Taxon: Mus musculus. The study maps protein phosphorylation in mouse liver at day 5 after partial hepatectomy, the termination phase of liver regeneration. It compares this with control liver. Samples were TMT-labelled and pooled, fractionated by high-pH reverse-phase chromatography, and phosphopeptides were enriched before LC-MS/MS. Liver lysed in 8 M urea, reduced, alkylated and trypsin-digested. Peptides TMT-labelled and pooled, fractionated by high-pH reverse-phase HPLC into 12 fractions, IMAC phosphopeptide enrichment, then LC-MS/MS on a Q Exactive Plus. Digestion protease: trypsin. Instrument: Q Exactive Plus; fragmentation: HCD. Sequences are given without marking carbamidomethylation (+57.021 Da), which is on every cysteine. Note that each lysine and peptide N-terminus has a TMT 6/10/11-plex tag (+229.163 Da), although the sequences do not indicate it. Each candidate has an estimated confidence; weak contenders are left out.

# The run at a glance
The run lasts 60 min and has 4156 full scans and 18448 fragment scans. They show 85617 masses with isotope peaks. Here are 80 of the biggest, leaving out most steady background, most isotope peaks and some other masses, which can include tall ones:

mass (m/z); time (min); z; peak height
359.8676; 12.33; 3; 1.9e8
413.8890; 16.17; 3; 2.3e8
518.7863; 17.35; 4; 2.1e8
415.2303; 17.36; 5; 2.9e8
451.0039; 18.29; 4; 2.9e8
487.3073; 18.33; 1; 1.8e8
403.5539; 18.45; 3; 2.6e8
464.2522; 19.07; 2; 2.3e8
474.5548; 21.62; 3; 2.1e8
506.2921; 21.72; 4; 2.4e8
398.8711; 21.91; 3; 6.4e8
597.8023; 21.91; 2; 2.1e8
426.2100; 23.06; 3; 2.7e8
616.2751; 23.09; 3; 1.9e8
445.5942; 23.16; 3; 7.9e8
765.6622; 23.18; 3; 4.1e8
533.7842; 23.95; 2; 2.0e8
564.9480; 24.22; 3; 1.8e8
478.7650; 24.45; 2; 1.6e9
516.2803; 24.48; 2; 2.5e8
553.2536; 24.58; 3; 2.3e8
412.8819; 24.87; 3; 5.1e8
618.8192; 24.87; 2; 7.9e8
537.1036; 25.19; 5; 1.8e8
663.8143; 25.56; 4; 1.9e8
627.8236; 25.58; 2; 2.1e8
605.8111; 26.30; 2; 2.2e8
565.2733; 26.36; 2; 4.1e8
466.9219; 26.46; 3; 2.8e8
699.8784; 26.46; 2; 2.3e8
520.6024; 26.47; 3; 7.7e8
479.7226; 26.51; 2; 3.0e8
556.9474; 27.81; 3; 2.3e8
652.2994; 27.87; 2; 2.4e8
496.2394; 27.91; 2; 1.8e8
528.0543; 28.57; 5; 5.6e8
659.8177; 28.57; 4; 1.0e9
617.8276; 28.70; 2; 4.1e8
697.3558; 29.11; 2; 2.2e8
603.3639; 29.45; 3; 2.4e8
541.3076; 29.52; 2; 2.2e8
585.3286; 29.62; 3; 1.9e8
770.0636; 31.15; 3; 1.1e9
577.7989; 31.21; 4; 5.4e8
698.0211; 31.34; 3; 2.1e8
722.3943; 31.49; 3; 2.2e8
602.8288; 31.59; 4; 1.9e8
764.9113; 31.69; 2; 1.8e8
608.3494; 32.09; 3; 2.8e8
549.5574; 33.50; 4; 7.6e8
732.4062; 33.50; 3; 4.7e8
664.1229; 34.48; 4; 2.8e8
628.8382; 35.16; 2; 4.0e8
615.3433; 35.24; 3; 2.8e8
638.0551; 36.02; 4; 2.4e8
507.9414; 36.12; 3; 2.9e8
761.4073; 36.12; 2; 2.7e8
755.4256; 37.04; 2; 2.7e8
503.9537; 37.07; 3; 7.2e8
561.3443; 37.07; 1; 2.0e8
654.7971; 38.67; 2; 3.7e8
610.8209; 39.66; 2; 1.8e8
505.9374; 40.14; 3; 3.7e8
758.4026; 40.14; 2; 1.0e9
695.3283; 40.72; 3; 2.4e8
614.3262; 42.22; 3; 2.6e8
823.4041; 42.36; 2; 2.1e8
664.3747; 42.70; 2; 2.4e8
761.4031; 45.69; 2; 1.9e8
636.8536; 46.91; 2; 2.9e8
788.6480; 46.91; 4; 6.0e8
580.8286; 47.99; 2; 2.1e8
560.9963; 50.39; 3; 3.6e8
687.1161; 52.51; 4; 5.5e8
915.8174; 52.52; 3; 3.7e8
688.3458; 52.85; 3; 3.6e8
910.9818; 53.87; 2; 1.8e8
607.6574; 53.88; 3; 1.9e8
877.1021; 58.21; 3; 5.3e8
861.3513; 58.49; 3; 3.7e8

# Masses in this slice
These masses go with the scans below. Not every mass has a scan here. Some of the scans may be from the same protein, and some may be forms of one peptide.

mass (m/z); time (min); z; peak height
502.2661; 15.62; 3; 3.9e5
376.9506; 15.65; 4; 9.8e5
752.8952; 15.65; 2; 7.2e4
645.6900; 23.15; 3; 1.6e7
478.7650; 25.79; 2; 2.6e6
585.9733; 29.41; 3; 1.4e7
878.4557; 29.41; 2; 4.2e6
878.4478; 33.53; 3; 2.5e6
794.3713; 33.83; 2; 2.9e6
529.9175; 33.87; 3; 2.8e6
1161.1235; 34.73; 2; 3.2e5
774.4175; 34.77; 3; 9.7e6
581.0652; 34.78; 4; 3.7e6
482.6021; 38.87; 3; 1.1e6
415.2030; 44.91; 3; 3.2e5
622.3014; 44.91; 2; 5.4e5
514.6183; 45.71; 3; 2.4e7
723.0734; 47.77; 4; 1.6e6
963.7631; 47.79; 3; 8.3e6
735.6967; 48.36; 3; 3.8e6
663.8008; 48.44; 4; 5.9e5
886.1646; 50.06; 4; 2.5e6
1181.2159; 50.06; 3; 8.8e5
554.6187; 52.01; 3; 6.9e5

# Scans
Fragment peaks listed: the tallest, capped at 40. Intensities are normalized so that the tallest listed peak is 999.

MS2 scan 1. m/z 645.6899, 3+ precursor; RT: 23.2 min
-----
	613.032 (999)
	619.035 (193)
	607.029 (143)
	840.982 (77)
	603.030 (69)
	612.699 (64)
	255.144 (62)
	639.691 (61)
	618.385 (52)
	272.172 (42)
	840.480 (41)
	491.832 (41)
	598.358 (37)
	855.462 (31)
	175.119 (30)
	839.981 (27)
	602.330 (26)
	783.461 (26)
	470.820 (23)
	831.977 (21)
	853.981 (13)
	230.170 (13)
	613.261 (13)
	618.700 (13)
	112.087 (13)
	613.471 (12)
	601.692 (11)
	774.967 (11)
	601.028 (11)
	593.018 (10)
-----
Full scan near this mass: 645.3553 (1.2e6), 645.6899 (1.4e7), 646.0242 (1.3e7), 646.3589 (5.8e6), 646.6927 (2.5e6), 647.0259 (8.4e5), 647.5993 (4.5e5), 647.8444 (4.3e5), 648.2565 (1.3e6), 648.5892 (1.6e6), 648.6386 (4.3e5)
Proposed peptide: KAPARPSS[Phospho]ASATPR
Probability: 55%
Close rivals: KAPARPS[Phospho]SASATPR, 30%
Same sequence; the site is what is uncertain.
Ion assignments for the leading candidate:
mz,ion
112.087,imm R-NH3
175.119,y1
230.170,intact tag
255.144,y2-NH3
272.172,y2
491.832,b5 2+
602.330,y6
613.032,p-H3PO4 3+
618.385,b8-H3PO4 2+
639.691,p-H2O 3+
783.461,b12-H3PO4 2+
831.977,b13-H3PO4 2+

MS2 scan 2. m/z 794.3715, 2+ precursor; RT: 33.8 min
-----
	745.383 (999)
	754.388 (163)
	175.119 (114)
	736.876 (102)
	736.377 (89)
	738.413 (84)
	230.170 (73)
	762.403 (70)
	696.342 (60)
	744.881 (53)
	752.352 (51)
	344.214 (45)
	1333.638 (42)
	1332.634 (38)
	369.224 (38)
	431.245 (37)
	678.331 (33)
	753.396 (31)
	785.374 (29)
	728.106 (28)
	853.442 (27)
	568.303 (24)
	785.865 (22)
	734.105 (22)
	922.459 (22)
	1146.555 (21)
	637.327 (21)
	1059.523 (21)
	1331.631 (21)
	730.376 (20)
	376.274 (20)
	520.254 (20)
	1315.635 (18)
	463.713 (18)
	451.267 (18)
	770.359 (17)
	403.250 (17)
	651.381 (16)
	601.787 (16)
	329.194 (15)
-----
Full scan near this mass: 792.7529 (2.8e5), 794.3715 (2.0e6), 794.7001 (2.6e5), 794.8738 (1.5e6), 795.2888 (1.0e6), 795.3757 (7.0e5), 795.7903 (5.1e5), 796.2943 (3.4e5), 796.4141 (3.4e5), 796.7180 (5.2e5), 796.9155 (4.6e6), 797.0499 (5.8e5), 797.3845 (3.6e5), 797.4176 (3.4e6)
Proposed peptide: NSHS[Phospho]DSSIYIR
Probability: 99%
Close rivals: -
Ion assignments:
mz,ion
175.119,y1
230.170,intact tag
344.214,b1
403.250,a2
431.245,b2
451.267,y3
463.713,b7-H3PO4 2+
520.254,b8-H3PO4 2+
568.303,b3
601.787,b9-H3PO4 2+
637.327,b4-H3PO4
651.381,y5
738.413,y6
745.383,p-H3PO4 2+
752.352,b5-H3PO4
785.374,p-H2O 2+
785.865,p-NH3 2+
853.442,y7
922.459,y8-H3PO4
1059.523,y9-H3PO4
1146.555,y10-H3PO4

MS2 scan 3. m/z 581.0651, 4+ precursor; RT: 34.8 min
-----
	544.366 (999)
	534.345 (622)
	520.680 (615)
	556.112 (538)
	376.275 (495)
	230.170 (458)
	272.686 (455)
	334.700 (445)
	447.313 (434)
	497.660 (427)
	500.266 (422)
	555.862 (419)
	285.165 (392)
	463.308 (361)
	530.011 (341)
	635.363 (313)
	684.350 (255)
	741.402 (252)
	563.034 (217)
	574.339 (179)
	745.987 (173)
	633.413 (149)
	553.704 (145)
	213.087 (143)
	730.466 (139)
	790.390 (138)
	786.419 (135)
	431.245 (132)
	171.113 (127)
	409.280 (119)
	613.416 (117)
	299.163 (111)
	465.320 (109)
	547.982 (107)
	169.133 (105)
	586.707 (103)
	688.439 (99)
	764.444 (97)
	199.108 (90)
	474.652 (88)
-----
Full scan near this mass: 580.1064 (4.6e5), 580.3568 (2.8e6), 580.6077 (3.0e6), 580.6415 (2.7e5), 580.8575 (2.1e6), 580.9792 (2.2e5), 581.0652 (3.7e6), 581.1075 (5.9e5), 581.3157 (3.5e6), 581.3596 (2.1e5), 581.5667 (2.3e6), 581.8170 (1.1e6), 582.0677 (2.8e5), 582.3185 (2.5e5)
Proposed peptide: SNS[Phospho]PVSEKPDPTPAK
Probability: 98%
Close rivals: -
Ion assignments:
mz,ion
230.170,intact tag
272.686,y3 2+
376.275,y1
431.245,b2
447.313,y2
500.266,b3-H3PO4
544.366,y3
574.339,SEK internal
635.363,b8-H3PO4 2+
684.350,b8 2+
741.402,b10-H3PO4 2+
764.444,y10 2+
790.390,b10 2+

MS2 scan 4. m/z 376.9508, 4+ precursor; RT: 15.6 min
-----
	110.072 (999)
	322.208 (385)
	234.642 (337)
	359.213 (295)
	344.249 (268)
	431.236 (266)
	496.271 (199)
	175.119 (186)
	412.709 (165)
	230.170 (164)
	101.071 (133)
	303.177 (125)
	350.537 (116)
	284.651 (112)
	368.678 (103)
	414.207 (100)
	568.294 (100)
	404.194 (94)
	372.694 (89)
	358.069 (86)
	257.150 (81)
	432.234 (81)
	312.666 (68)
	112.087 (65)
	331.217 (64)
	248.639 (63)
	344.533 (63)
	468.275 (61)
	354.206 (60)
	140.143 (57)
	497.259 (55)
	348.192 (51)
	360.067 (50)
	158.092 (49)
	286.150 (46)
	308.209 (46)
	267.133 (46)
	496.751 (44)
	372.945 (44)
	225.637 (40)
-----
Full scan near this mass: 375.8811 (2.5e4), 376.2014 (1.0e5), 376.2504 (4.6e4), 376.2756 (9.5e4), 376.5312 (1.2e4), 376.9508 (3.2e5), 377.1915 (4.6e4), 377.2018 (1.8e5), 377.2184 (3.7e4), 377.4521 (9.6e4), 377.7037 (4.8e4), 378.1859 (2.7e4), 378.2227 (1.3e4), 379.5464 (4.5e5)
Proposed peptide: EHQEALHQQR
Probability: 99%
Close rivals: -
Ion assignments:
mz,ion
101.071,imm Q
110.072,imm H
112.087,imm R-NH3
158.092,y1-NH3
175.119,y1
230.170,intact tag
248.639,b2 2+
284.651,y4 2+
286.150,y2-NH3
303.177,y2
312.666,b3 2+
331.217,a1
359.213,b1
368.678,b4-NH3 2+
372.694,p-NH3 4+
372.945,p-NH3 4+ isotope
404.194,b5-NH3 2+
412.709,b5 2+
414.207,y3-NH3
431.236,y3
468.275,a2
496.271,b2
496.751,y8-NH3 2+
568.294,y4

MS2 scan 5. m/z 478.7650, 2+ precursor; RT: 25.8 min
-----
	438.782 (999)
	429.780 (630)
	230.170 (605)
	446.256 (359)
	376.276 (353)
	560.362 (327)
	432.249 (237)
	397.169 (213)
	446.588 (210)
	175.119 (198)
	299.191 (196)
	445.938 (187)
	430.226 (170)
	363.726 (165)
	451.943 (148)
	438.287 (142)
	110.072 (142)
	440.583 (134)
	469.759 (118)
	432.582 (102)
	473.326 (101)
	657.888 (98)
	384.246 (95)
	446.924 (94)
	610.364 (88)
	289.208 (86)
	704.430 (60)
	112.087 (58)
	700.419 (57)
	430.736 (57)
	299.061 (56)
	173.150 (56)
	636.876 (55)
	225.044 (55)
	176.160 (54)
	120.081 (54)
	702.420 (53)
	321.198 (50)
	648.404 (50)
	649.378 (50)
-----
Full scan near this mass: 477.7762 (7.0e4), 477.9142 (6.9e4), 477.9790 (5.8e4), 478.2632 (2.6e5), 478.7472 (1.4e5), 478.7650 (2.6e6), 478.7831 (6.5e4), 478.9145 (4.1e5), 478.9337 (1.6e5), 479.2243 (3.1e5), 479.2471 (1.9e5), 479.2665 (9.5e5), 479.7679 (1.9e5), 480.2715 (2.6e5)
Proposed peptide: unidentified

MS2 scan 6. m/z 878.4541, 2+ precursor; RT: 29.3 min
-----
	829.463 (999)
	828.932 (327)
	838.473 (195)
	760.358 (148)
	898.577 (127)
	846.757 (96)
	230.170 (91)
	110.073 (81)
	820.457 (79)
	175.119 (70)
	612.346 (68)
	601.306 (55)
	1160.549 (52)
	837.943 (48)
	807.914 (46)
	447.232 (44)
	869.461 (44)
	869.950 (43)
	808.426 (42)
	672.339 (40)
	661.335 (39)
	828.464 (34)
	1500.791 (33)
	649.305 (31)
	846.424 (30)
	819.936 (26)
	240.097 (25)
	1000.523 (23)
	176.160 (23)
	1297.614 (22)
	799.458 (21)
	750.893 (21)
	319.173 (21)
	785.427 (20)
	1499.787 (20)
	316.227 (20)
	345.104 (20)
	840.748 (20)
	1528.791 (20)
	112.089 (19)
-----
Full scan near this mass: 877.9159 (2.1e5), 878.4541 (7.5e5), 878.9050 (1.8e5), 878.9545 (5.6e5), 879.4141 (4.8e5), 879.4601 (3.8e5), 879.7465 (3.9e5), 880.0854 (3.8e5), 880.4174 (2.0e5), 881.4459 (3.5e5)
Proposed peptide: IKES[Phospho]PSEQGSR
Probability: 90%
Close rivals: -
Ion assignments:
mz,ion
175.119,y1
230.170,intact tag
319.173,y3
447.232,y4
760.358,y7
829.463,p-H3PO4 2+
869.461,p-H2O 2+
869.950,p-NH3 2+
898.577,b4-H3PO4

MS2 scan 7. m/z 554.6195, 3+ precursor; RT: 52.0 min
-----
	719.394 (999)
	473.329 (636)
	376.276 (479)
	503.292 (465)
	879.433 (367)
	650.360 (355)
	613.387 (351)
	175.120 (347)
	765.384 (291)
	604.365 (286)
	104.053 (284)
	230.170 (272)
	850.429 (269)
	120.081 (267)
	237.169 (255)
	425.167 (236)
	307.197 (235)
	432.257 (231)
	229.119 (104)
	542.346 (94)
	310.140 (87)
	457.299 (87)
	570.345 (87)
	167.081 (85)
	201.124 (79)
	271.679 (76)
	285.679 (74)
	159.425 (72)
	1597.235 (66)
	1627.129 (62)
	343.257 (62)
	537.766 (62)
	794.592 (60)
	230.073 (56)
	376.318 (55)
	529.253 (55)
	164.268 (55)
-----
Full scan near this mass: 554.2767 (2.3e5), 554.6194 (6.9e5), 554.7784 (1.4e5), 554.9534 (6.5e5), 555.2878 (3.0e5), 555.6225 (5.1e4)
Proposed peptide: LNFDMTAS[Phospho]PK
Probability: 99%
Close rivals: -
Ion assignments:
mz,ion
104.053,imm M
120.081,imm F
230.170,intact tag
237.169,y2 2+
271.679,y3-H3PO4 2+
307.197,y4-H3PO4 2+
343.257,b1
376.276,y1
457.299,b2
473.329,y2
542.346,y3-H3PO4
604.365,b3
613.387,y4-H3PO4
719.394,b4
850.429,b5

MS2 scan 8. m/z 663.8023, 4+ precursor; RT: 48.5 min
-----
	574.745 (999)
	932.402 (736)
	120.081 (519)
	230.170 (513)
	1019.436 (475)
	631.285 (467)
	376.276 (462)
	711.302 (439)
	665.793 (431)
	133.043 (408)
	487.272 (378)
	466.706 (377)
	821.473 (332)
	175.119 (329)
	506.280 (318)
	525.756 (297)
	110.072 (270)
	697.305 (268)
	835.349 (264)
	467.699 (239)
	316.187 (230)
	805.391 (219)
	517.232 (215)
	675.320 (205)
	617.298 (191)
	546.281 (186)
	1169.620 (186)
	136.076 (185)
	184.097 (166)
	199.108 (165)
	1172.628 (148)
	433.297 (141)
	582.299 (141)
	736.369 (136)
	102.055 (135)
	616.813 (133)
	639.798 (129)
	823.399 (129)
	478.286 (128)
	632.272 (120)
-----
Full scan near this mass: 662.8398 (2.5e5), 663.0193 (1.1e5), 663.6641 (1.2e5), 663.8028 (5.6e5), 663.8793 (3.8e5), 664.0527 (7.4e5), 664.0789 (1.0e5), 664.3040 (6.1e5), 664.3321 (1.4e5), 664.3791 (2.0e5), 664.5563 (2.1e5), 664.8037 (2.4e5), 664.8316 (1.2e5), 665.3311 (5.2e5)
Proposed peptide: STS[Phospho]PHDVDLCLVSPCEFSHR
Probability: 60%
Close rivals: S[Phospho]TSPHDVDLCLVSPCEFSHR, 25%; ST[Phospho]SPHDVDLCLVSPCEFSHR, 15%
Same sequence; the site is what is uncertain.
Ion assignments for the leading candidate:
mz,ion
102.055,imm E
110.072,imm H
120.081,imm F
133.043,imm C(cam)
175.119,y1
230.170,intact tag
466.706,y7 2+
467.699,b6 2+
487.272,b3-H3PO4
517.232,b7 2+
525.756,b8-H3PO4 2+
546.281,y4
574.745,b8 2+
582.299,b9-H3PO4 2+
631.285,b9 2+
675.320,y5
711.302,b10 2+
835.349,y6
932.402,y7
1019.436,y8

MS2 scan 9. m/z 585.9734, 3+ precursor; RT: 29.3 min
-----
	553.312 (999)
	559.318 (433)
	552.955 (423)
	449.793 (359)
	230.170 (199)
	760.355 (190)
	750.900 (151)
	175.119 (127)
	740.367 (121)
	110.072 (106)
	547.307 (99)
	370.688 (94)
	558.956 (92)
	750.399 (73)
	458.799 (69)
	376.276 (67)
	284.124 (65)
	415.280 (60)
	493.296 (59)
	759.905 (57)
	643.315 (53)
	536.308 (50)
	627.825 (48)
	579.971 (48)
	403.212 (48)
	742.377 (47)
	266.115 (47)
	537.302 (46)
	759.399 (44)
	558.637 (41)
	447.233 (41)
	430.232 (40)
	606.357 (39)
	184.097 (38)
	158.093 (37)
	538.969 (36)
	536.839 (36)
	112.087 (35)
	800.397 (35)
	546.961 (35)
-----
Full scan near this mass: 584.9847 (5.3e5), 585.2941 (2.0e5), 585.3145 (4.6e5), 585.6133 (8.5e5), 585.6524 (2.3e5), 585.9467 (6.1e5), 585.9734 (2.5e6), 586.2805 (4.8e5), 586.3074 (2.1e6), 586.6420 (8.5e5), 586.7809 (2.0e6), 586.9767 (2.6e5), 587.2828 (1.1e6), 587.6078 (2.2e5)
The same neutral mass as scan 6, in a different charge state and at about the same time. Shared peaks include that scan's y1, y4 and y7.
Proposed peptide: IKES[Phospho]PSEQGSR
Probability: 99%
Close rivals: -
Ion assignments:
mz,ion
112.087,imm R-NH3
158.093,y1-NH3
175.119,y1
230.170,intact tag
415.280,b3 2+
447.233,y4
449.793,b4-H3PO4 2+
547.307,b5 2+
553.312,p-H3PO4 3+
579.971,p-H2O 3+
606.357,b7-H3PO4 2+
760.355,y7

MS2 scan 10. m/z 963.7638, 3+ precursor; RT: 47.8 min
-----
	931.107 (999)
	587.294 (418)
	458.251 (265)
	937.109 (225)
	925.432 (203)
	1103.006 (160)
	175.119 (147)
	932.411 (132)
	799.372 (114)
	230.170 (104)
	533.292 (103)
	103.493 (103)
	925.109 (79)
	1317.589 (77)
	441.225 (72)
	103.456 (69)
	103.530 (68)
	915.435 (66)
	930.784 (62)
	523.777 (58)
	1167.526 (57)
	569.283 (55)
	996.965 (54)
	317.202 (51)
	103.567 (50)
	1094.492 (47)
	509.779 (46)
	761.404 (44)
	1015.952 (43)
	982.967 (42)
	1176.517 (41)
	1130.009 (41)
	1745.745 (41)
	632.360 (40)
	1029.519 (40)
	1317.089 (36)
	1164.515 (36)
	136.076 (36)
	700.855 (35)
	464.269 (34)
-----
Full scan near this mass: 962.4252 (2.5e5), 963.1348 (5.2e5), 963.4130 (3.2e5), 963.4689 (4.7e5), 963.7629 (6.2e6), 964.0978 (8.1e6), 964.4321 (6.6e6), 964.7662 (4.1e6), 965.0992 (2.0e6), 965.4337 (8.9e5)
Proposed peptide: SFS[Phospho]VEREPQENNSNYPDEPWR
Probability: 99%
Close rivals: -
Ion assignments:
mz,ion
136.076,imm Y
175.119,y1
230.170,intact tag
317.202,b1
441.225,y3-NH3
458.251,y3
464.269,b2
523.777,b7-H3PO4 2+
533.292,b3-H3PO4
569.283,y4-H2O
587.294,y4
632.360,b4-H3PO4
700.855,b10-H3PO4 2+
761.404,b5-H3PO4
799.372,y6
915.435,b14-H3PO4 2+
931.107,p-H3PO4 3+
996.965,b15-H3PO4 2+
1015.952,y16 2+
1103.006,b17-H3PO4 2+
1130.009,y18 2+
1164.515,y19-H3PO4 2+
1167.526,b18-H3PO4 2+
1745.745,y14

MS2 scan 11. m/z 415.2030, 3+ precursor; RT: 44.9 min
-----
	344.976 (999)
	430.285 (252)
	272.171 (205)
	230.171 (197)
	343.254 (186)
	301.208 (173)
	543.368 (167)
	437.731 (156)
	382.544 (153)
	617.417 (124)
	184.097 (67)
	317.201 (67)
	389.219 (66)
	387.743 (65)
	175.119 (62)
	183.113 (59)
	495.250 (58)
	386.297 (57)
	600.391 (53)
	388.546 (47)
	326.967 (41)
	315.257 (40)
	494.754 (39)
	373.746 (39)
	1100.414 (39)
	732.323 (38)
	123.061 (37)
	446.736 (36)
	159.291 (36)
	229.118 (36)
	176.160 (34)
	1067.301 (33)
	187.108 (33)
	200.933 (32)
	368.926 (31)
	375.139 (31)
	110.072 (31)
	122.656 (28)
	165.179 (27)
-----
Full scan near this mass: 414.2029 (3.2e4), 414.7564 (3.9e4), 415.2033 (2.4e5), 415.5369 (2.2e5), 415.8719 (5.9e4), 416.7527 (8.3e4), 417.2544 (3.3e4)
Proposed peptide: ISLS[Phospho]DM[Oxidation]PR
Probability: 95%
Close rivals: -
Ion assignments:
mz,ion
175.119,y1
230.171,intact tag
272.171,y2
315.257,a1
343.254,b1
382.544,p-H3PO4 3+
430.285,b2
543.368,b3

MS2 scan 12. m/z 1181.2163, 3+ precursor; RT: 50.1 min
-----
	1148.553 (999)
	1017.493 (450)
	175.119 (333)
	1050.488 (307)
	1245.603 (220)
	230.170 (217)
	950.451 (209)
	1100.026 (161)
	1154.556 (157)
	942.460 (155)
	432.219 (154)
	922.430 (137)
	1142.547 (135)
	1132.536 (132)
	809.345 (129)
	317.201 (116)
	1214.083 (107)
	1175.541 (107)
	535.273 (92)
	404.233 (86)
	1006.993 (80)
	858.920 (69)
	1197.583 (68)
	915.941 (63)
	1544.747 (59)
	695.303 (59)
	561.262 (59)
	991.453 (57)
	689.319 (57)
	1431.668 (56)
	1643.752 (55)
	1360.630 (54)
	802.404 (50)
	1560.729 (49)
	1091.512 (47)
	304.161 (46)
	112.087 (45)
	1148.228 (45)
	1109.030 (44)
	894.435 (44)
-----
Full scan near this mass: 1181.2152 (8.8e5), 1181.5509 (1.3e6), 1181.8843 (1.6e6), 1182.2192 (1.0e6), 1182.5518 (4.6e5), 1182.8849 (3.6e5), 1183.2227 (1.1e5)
Proposed peptide: SSMCNLQPLGQDRNS[Phospho]LADLDSQLQEQER
Probability: 99%
Close rivals: -
Ion assignments:
mz,ion
112.087,imm R-NH3
175.119,y1
230.170,intact tag
304.161,y2
317.201,b1
404.233,b2
432.219,y3
535.273,b3
561.262,y4
689.319,y5
695.303,b4
802.404,y6
809.345,b5
858.920,b13 2+
894.435,a6
915.941,b14 2+
922.430,b6
942.460,y16-H3PO4 2+
950.451,b15-H3PO4 2+
991.453,y16 2+
1006.993,b16-H3PO4 2+
1017.493,y8
1050.488,b7
1100.026,b18-H3PO4 2+
1148.553,p-H3PO4 3+
1175.541,p-NH3 3+
1197.583,y21-H3PO4 2+
1214.083,b20-H3PO4 2+
1245.603,y10
1360.630,y11
1431.668,y12
1544.747,y13
1560.729,b12

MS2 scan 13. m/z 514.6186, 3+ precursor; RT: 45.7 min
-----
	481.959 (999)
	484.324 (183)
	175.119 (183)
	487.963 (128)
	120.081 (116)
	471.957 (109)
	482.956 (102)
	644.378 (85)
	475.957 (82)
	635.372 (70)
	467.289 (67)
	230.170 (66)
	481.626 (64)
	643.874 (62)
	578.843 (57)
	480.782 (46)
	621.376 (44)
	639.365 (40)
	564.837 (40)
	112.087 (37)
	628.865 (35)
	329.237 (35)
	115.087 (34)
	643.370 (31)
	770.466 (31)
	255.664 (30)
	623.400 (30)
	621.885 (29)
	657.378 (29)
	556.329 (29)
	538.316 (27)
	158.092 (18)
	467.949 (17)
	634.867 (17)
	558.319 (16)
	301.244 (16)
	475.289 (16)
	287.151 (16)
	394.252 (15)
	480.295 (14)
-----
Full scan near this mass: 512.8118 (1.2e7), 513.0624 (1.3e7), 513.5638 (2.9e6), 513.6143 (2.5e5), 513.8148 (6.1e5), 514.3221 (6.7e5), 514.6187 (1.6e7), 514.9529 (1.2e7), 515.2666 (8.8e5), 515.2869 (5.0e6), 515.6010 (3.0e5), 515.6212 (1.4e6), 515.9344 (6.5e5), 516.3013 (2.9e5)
Proposed peptide: VSS[Phospho]ATFRPVIR
Probability: 50%
Close rivals: VS[Phospho]SATFRPVIR, 45%
Same sequence; the site is what is uncertain.
Ion assignments for the leading candidate:
mz,ion
112.087,imm R-NH3
120.081,imm F
158.092,y1-NH3
175.119,y1
230.170,intact tag
301.244,a1
329.237,b1
394.252,y6 2+
467.289,y4-NH3
480.295,y8 2+
480.782,b7-H3PO4 2+
481.959,p-H3PO4 3+
484.324,y4
556.329,b4-H3PO4
558.319,y10-H3PO4 2+
578.843,b9-H3PO4 2+
623.400,y5-NH3
635.372,b10-H3PO4 2+
657.378,b5-H3PO4
770.466,y6-NH3

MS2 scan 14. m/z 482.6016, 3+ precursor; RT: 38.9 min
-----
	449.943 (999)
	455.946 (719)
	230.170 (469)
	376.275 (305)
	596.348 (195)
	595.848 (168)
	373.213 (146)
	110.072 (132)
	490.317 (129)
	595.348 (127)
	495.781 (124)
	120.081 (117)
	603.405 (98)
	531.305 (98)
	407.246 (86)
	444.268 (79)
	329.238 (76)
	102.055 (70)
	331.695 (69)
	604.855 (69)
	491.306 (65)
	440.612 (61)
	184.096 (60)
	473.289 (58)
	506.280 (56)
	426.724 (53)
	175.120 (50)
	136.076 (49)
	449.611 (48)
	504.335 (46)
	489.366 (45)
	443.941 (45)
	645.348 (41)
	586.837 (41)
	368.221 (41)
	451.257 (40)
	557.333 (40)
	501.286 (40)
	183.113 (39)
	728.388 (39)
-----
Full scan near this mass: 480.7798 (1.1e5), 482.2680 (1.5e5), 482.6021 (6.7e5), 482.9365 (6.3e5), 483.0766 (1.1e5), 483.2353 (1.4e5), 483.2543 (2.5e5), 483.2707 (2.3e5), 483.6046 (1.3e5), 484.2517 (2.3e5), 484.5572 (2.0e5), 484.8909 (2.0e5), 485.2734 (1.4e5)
Proposed peptide: FERT[Phospho]LNK
Probability: 98%
Close rivals: -
Ion assignments:
mz,ion
102.055,imm E
120.081,imm F
230.170,intact tag
331.695,b3 2+
373.213,b4-H3PO4 2+
376.275,y1
449.943,p-H3PO4 3+
473.289,y2-NH3
490.317,y2
506.280,b2
603.405,y3
645.348,b3-NH3

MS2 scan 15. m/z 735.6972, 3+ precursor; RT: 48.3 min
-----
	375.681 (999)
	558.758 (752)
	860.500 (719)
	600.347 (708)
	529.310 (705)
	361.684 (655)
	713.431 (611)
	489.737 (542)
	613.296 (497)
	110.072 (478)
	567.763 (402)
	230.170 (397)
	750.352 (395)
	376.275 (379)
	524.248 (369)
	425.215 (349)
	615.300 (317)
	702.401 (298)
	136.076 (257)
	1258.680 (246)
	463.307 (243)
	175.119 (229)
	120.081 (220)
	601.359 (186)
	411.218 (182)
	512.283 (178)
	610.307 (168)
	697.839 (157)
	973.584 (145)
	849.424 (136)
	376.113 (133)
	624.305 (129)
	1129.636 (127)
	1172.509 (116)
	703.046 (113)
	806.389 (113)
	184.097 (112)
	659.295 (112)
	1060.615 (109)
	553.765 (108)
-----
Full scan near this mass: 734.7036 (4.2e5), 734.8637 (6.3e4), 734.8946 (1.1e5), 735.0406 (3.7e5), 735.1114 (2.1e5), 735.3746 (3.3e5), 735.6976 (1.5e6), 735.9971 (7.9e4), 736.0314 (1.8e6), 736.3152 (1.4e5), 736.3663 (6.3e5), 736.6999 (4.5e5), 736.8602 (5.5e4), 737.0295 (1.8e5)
Proposed peptide: HMDHVES[Phospho]SLFIAPGTVR
Probability: 95%
Close rivals: -
Ion assignments:
mz,ion
110.072,imm H
120.081,imm F
175.119,y1
230.170,intact tag
375.681,b4 2+
425.215,b5 2+
489.737,b6 2+
512.283,y5-NH3
524.248,b7-H3PO4 2+
529.310,y5
567.763,b8-H3PO4 2+
600.347,y6
613.296,b3
624.305,b9-H3PO4 2+
697.839,b10-H3PO4 2+
713.431,y7
750.352,b4
849.424,b5
860.500,y8
973.584,y9
1060.615,y10
1129.636,y11-H3PO4
1258.680,y12-H3PO4

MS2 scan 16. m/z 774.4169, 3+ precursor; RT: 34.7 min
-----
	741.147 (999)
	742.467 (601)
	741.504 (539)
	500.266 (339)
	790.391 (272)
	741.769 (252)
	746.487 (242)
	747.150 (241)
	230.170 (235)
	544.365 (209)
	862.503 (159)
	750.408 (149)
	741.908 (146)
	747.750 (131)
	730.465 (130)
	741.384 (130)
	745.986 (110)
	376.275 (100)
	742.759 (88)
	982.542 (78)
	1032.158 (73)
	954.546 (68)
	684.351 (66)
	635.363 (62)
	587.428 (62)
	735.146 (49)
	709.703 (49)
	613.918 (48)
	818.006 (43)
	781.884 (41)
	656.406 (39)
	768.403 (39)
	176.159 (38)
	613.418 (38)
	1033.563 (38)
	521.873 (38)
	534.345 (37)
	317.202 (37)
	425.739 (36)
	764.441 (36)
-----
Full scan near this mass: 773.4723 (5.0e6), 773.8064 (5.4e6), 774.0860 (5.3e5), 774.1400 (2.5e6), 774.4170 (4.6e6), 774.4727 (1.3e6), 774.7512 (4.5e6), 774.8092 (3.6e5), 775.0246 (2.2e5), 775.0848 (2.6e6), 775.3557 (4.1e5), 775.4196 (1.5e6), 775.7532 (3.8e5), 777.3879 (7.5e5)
Same neutral mass as scan 3, in a different charge state and at about the same time. Shared peaks include scan 3's b8 2+, b10 2+, y1, y3 and y10 2+.
Proposed peptide: SNS[Phospho]PVSEKPDPTPAK
Probability: 98%
Close rivals: -
Ion assignments:
mz,ion
230.170,intact tag
317.202,b1
376.275,y1
500.266,b3-H3PO4
544.365,y3
635.363,b8-H3PO4 2+
656.406,y8 2+
684.351,b8 2+
742.467,y5
764.441,y10 2+
781.884,b10-NH3 2+
790.391,b10 2+
862.503,y12 2+
954.546,y7

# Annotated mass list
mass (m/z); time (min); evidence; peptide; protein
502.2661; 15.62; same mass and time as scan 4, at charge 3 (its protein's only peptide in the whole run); EHQEALHQQR; Golim4 (rests on one peptide)
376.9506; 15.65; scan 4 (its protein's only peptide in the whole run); EHQEALHQQR; Golim4 (rests on one peptide)
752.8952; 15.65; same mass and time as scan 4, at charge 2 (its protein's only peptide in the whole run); EHQEALHQQR; Golim4 (rests on one peptide)
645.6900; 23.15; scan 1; KAPARPSS[Phospho]ASATPR (site uncertain); Map1s
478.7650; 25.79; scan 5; not assigned; -
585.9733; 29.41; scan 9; IKES[Phospho]PSEQGSR; Clmn
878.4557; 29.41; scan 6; IKES[Phospho]PSEQGSR; Clmn
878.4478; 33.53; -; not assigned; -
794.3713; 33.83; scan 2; NSHS[Phospho]DSSIYIR; Clmn
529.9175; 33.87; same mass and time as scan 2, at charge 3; NSHS[Phospho]DSSIYIR; Clmn
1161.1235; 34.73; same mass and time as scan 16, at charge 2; SNS[Phospho]PVSEKPDPTPAK; Zmynd8
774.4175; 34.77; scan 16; SNS[Phospho]PVSEKPDPTPAK; Zmynd8
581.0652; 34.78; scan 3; SNS[Phospho]PVSEKPDPTPAK; Zmynd8
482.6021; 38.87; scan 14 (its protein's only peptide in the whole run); FERT[Phospho]LNK; Eva1a (rests on one peptide)
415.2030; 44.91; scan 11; ISLS[Phospho]DM[Oxidation]PR; Zmynd8
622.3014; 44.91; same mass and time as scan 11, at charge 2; ISLS[Phospho]DM[Oxidation]PR; Zmynd8
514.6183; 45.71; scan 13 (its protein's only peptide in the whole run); VSS[Phospho]ATFRPVIR (site uncertain); Cep170b (rests on one peptide)
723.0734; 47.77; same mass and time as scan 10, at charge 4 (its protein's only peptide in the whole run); SFS[Phospho]VEREPQENNSNYPDEPWR; Reps2 (rests on one peptide)
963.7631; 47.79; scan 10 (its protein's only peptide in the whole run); SFS[Phospho]VEREPQENNSNYPDEPWR; Reps2 (rests on one peptide)
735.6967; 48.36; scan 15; HMDHVES[Phospho]SLFIAPGTVR; Clmn
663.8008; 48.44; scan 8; STS[Phospho]PHDVDLCLVSPCEFSHR (site uncertain); Map1s
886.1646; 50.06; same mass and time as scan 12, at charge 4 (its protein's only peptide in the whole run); SSMCNLQPLGQDRNS[Phospho]LADLDSQLQEQER; Plekha7 (or a close relative) (rests on one peptide)
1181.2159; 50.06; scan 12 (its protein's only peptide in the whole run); SSMCNLQPLGQDRNS[Phospho]LADLDSQLQEQER; Plekha7 (or a close relative) (rests on one peptide)
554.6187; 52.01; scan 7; LNFDMTAS[Phospho]PK; Zmynd8

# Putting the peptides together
- Scans 1 and 8: 2 peptides of Microtubule-associated protein 1S (Map1s, Q8C052). These scans cover residues 658-677 and 779-792 of its 973 residues.
- Scans 2, 6, 9 and 15: 3 peptides of Calmin (Clmn, Q8C5W0). These scans cover residues 314-324, 888-904 and 922-932 of its 1052 residues.
- Scans 3, 7, 11 and 16: 3 peptides of Protein kinase C binding protein 1 (Zmynd8, Q80Y82). These scans cover residues 423-432, 448-455 and 676-690 of its 1255 residues.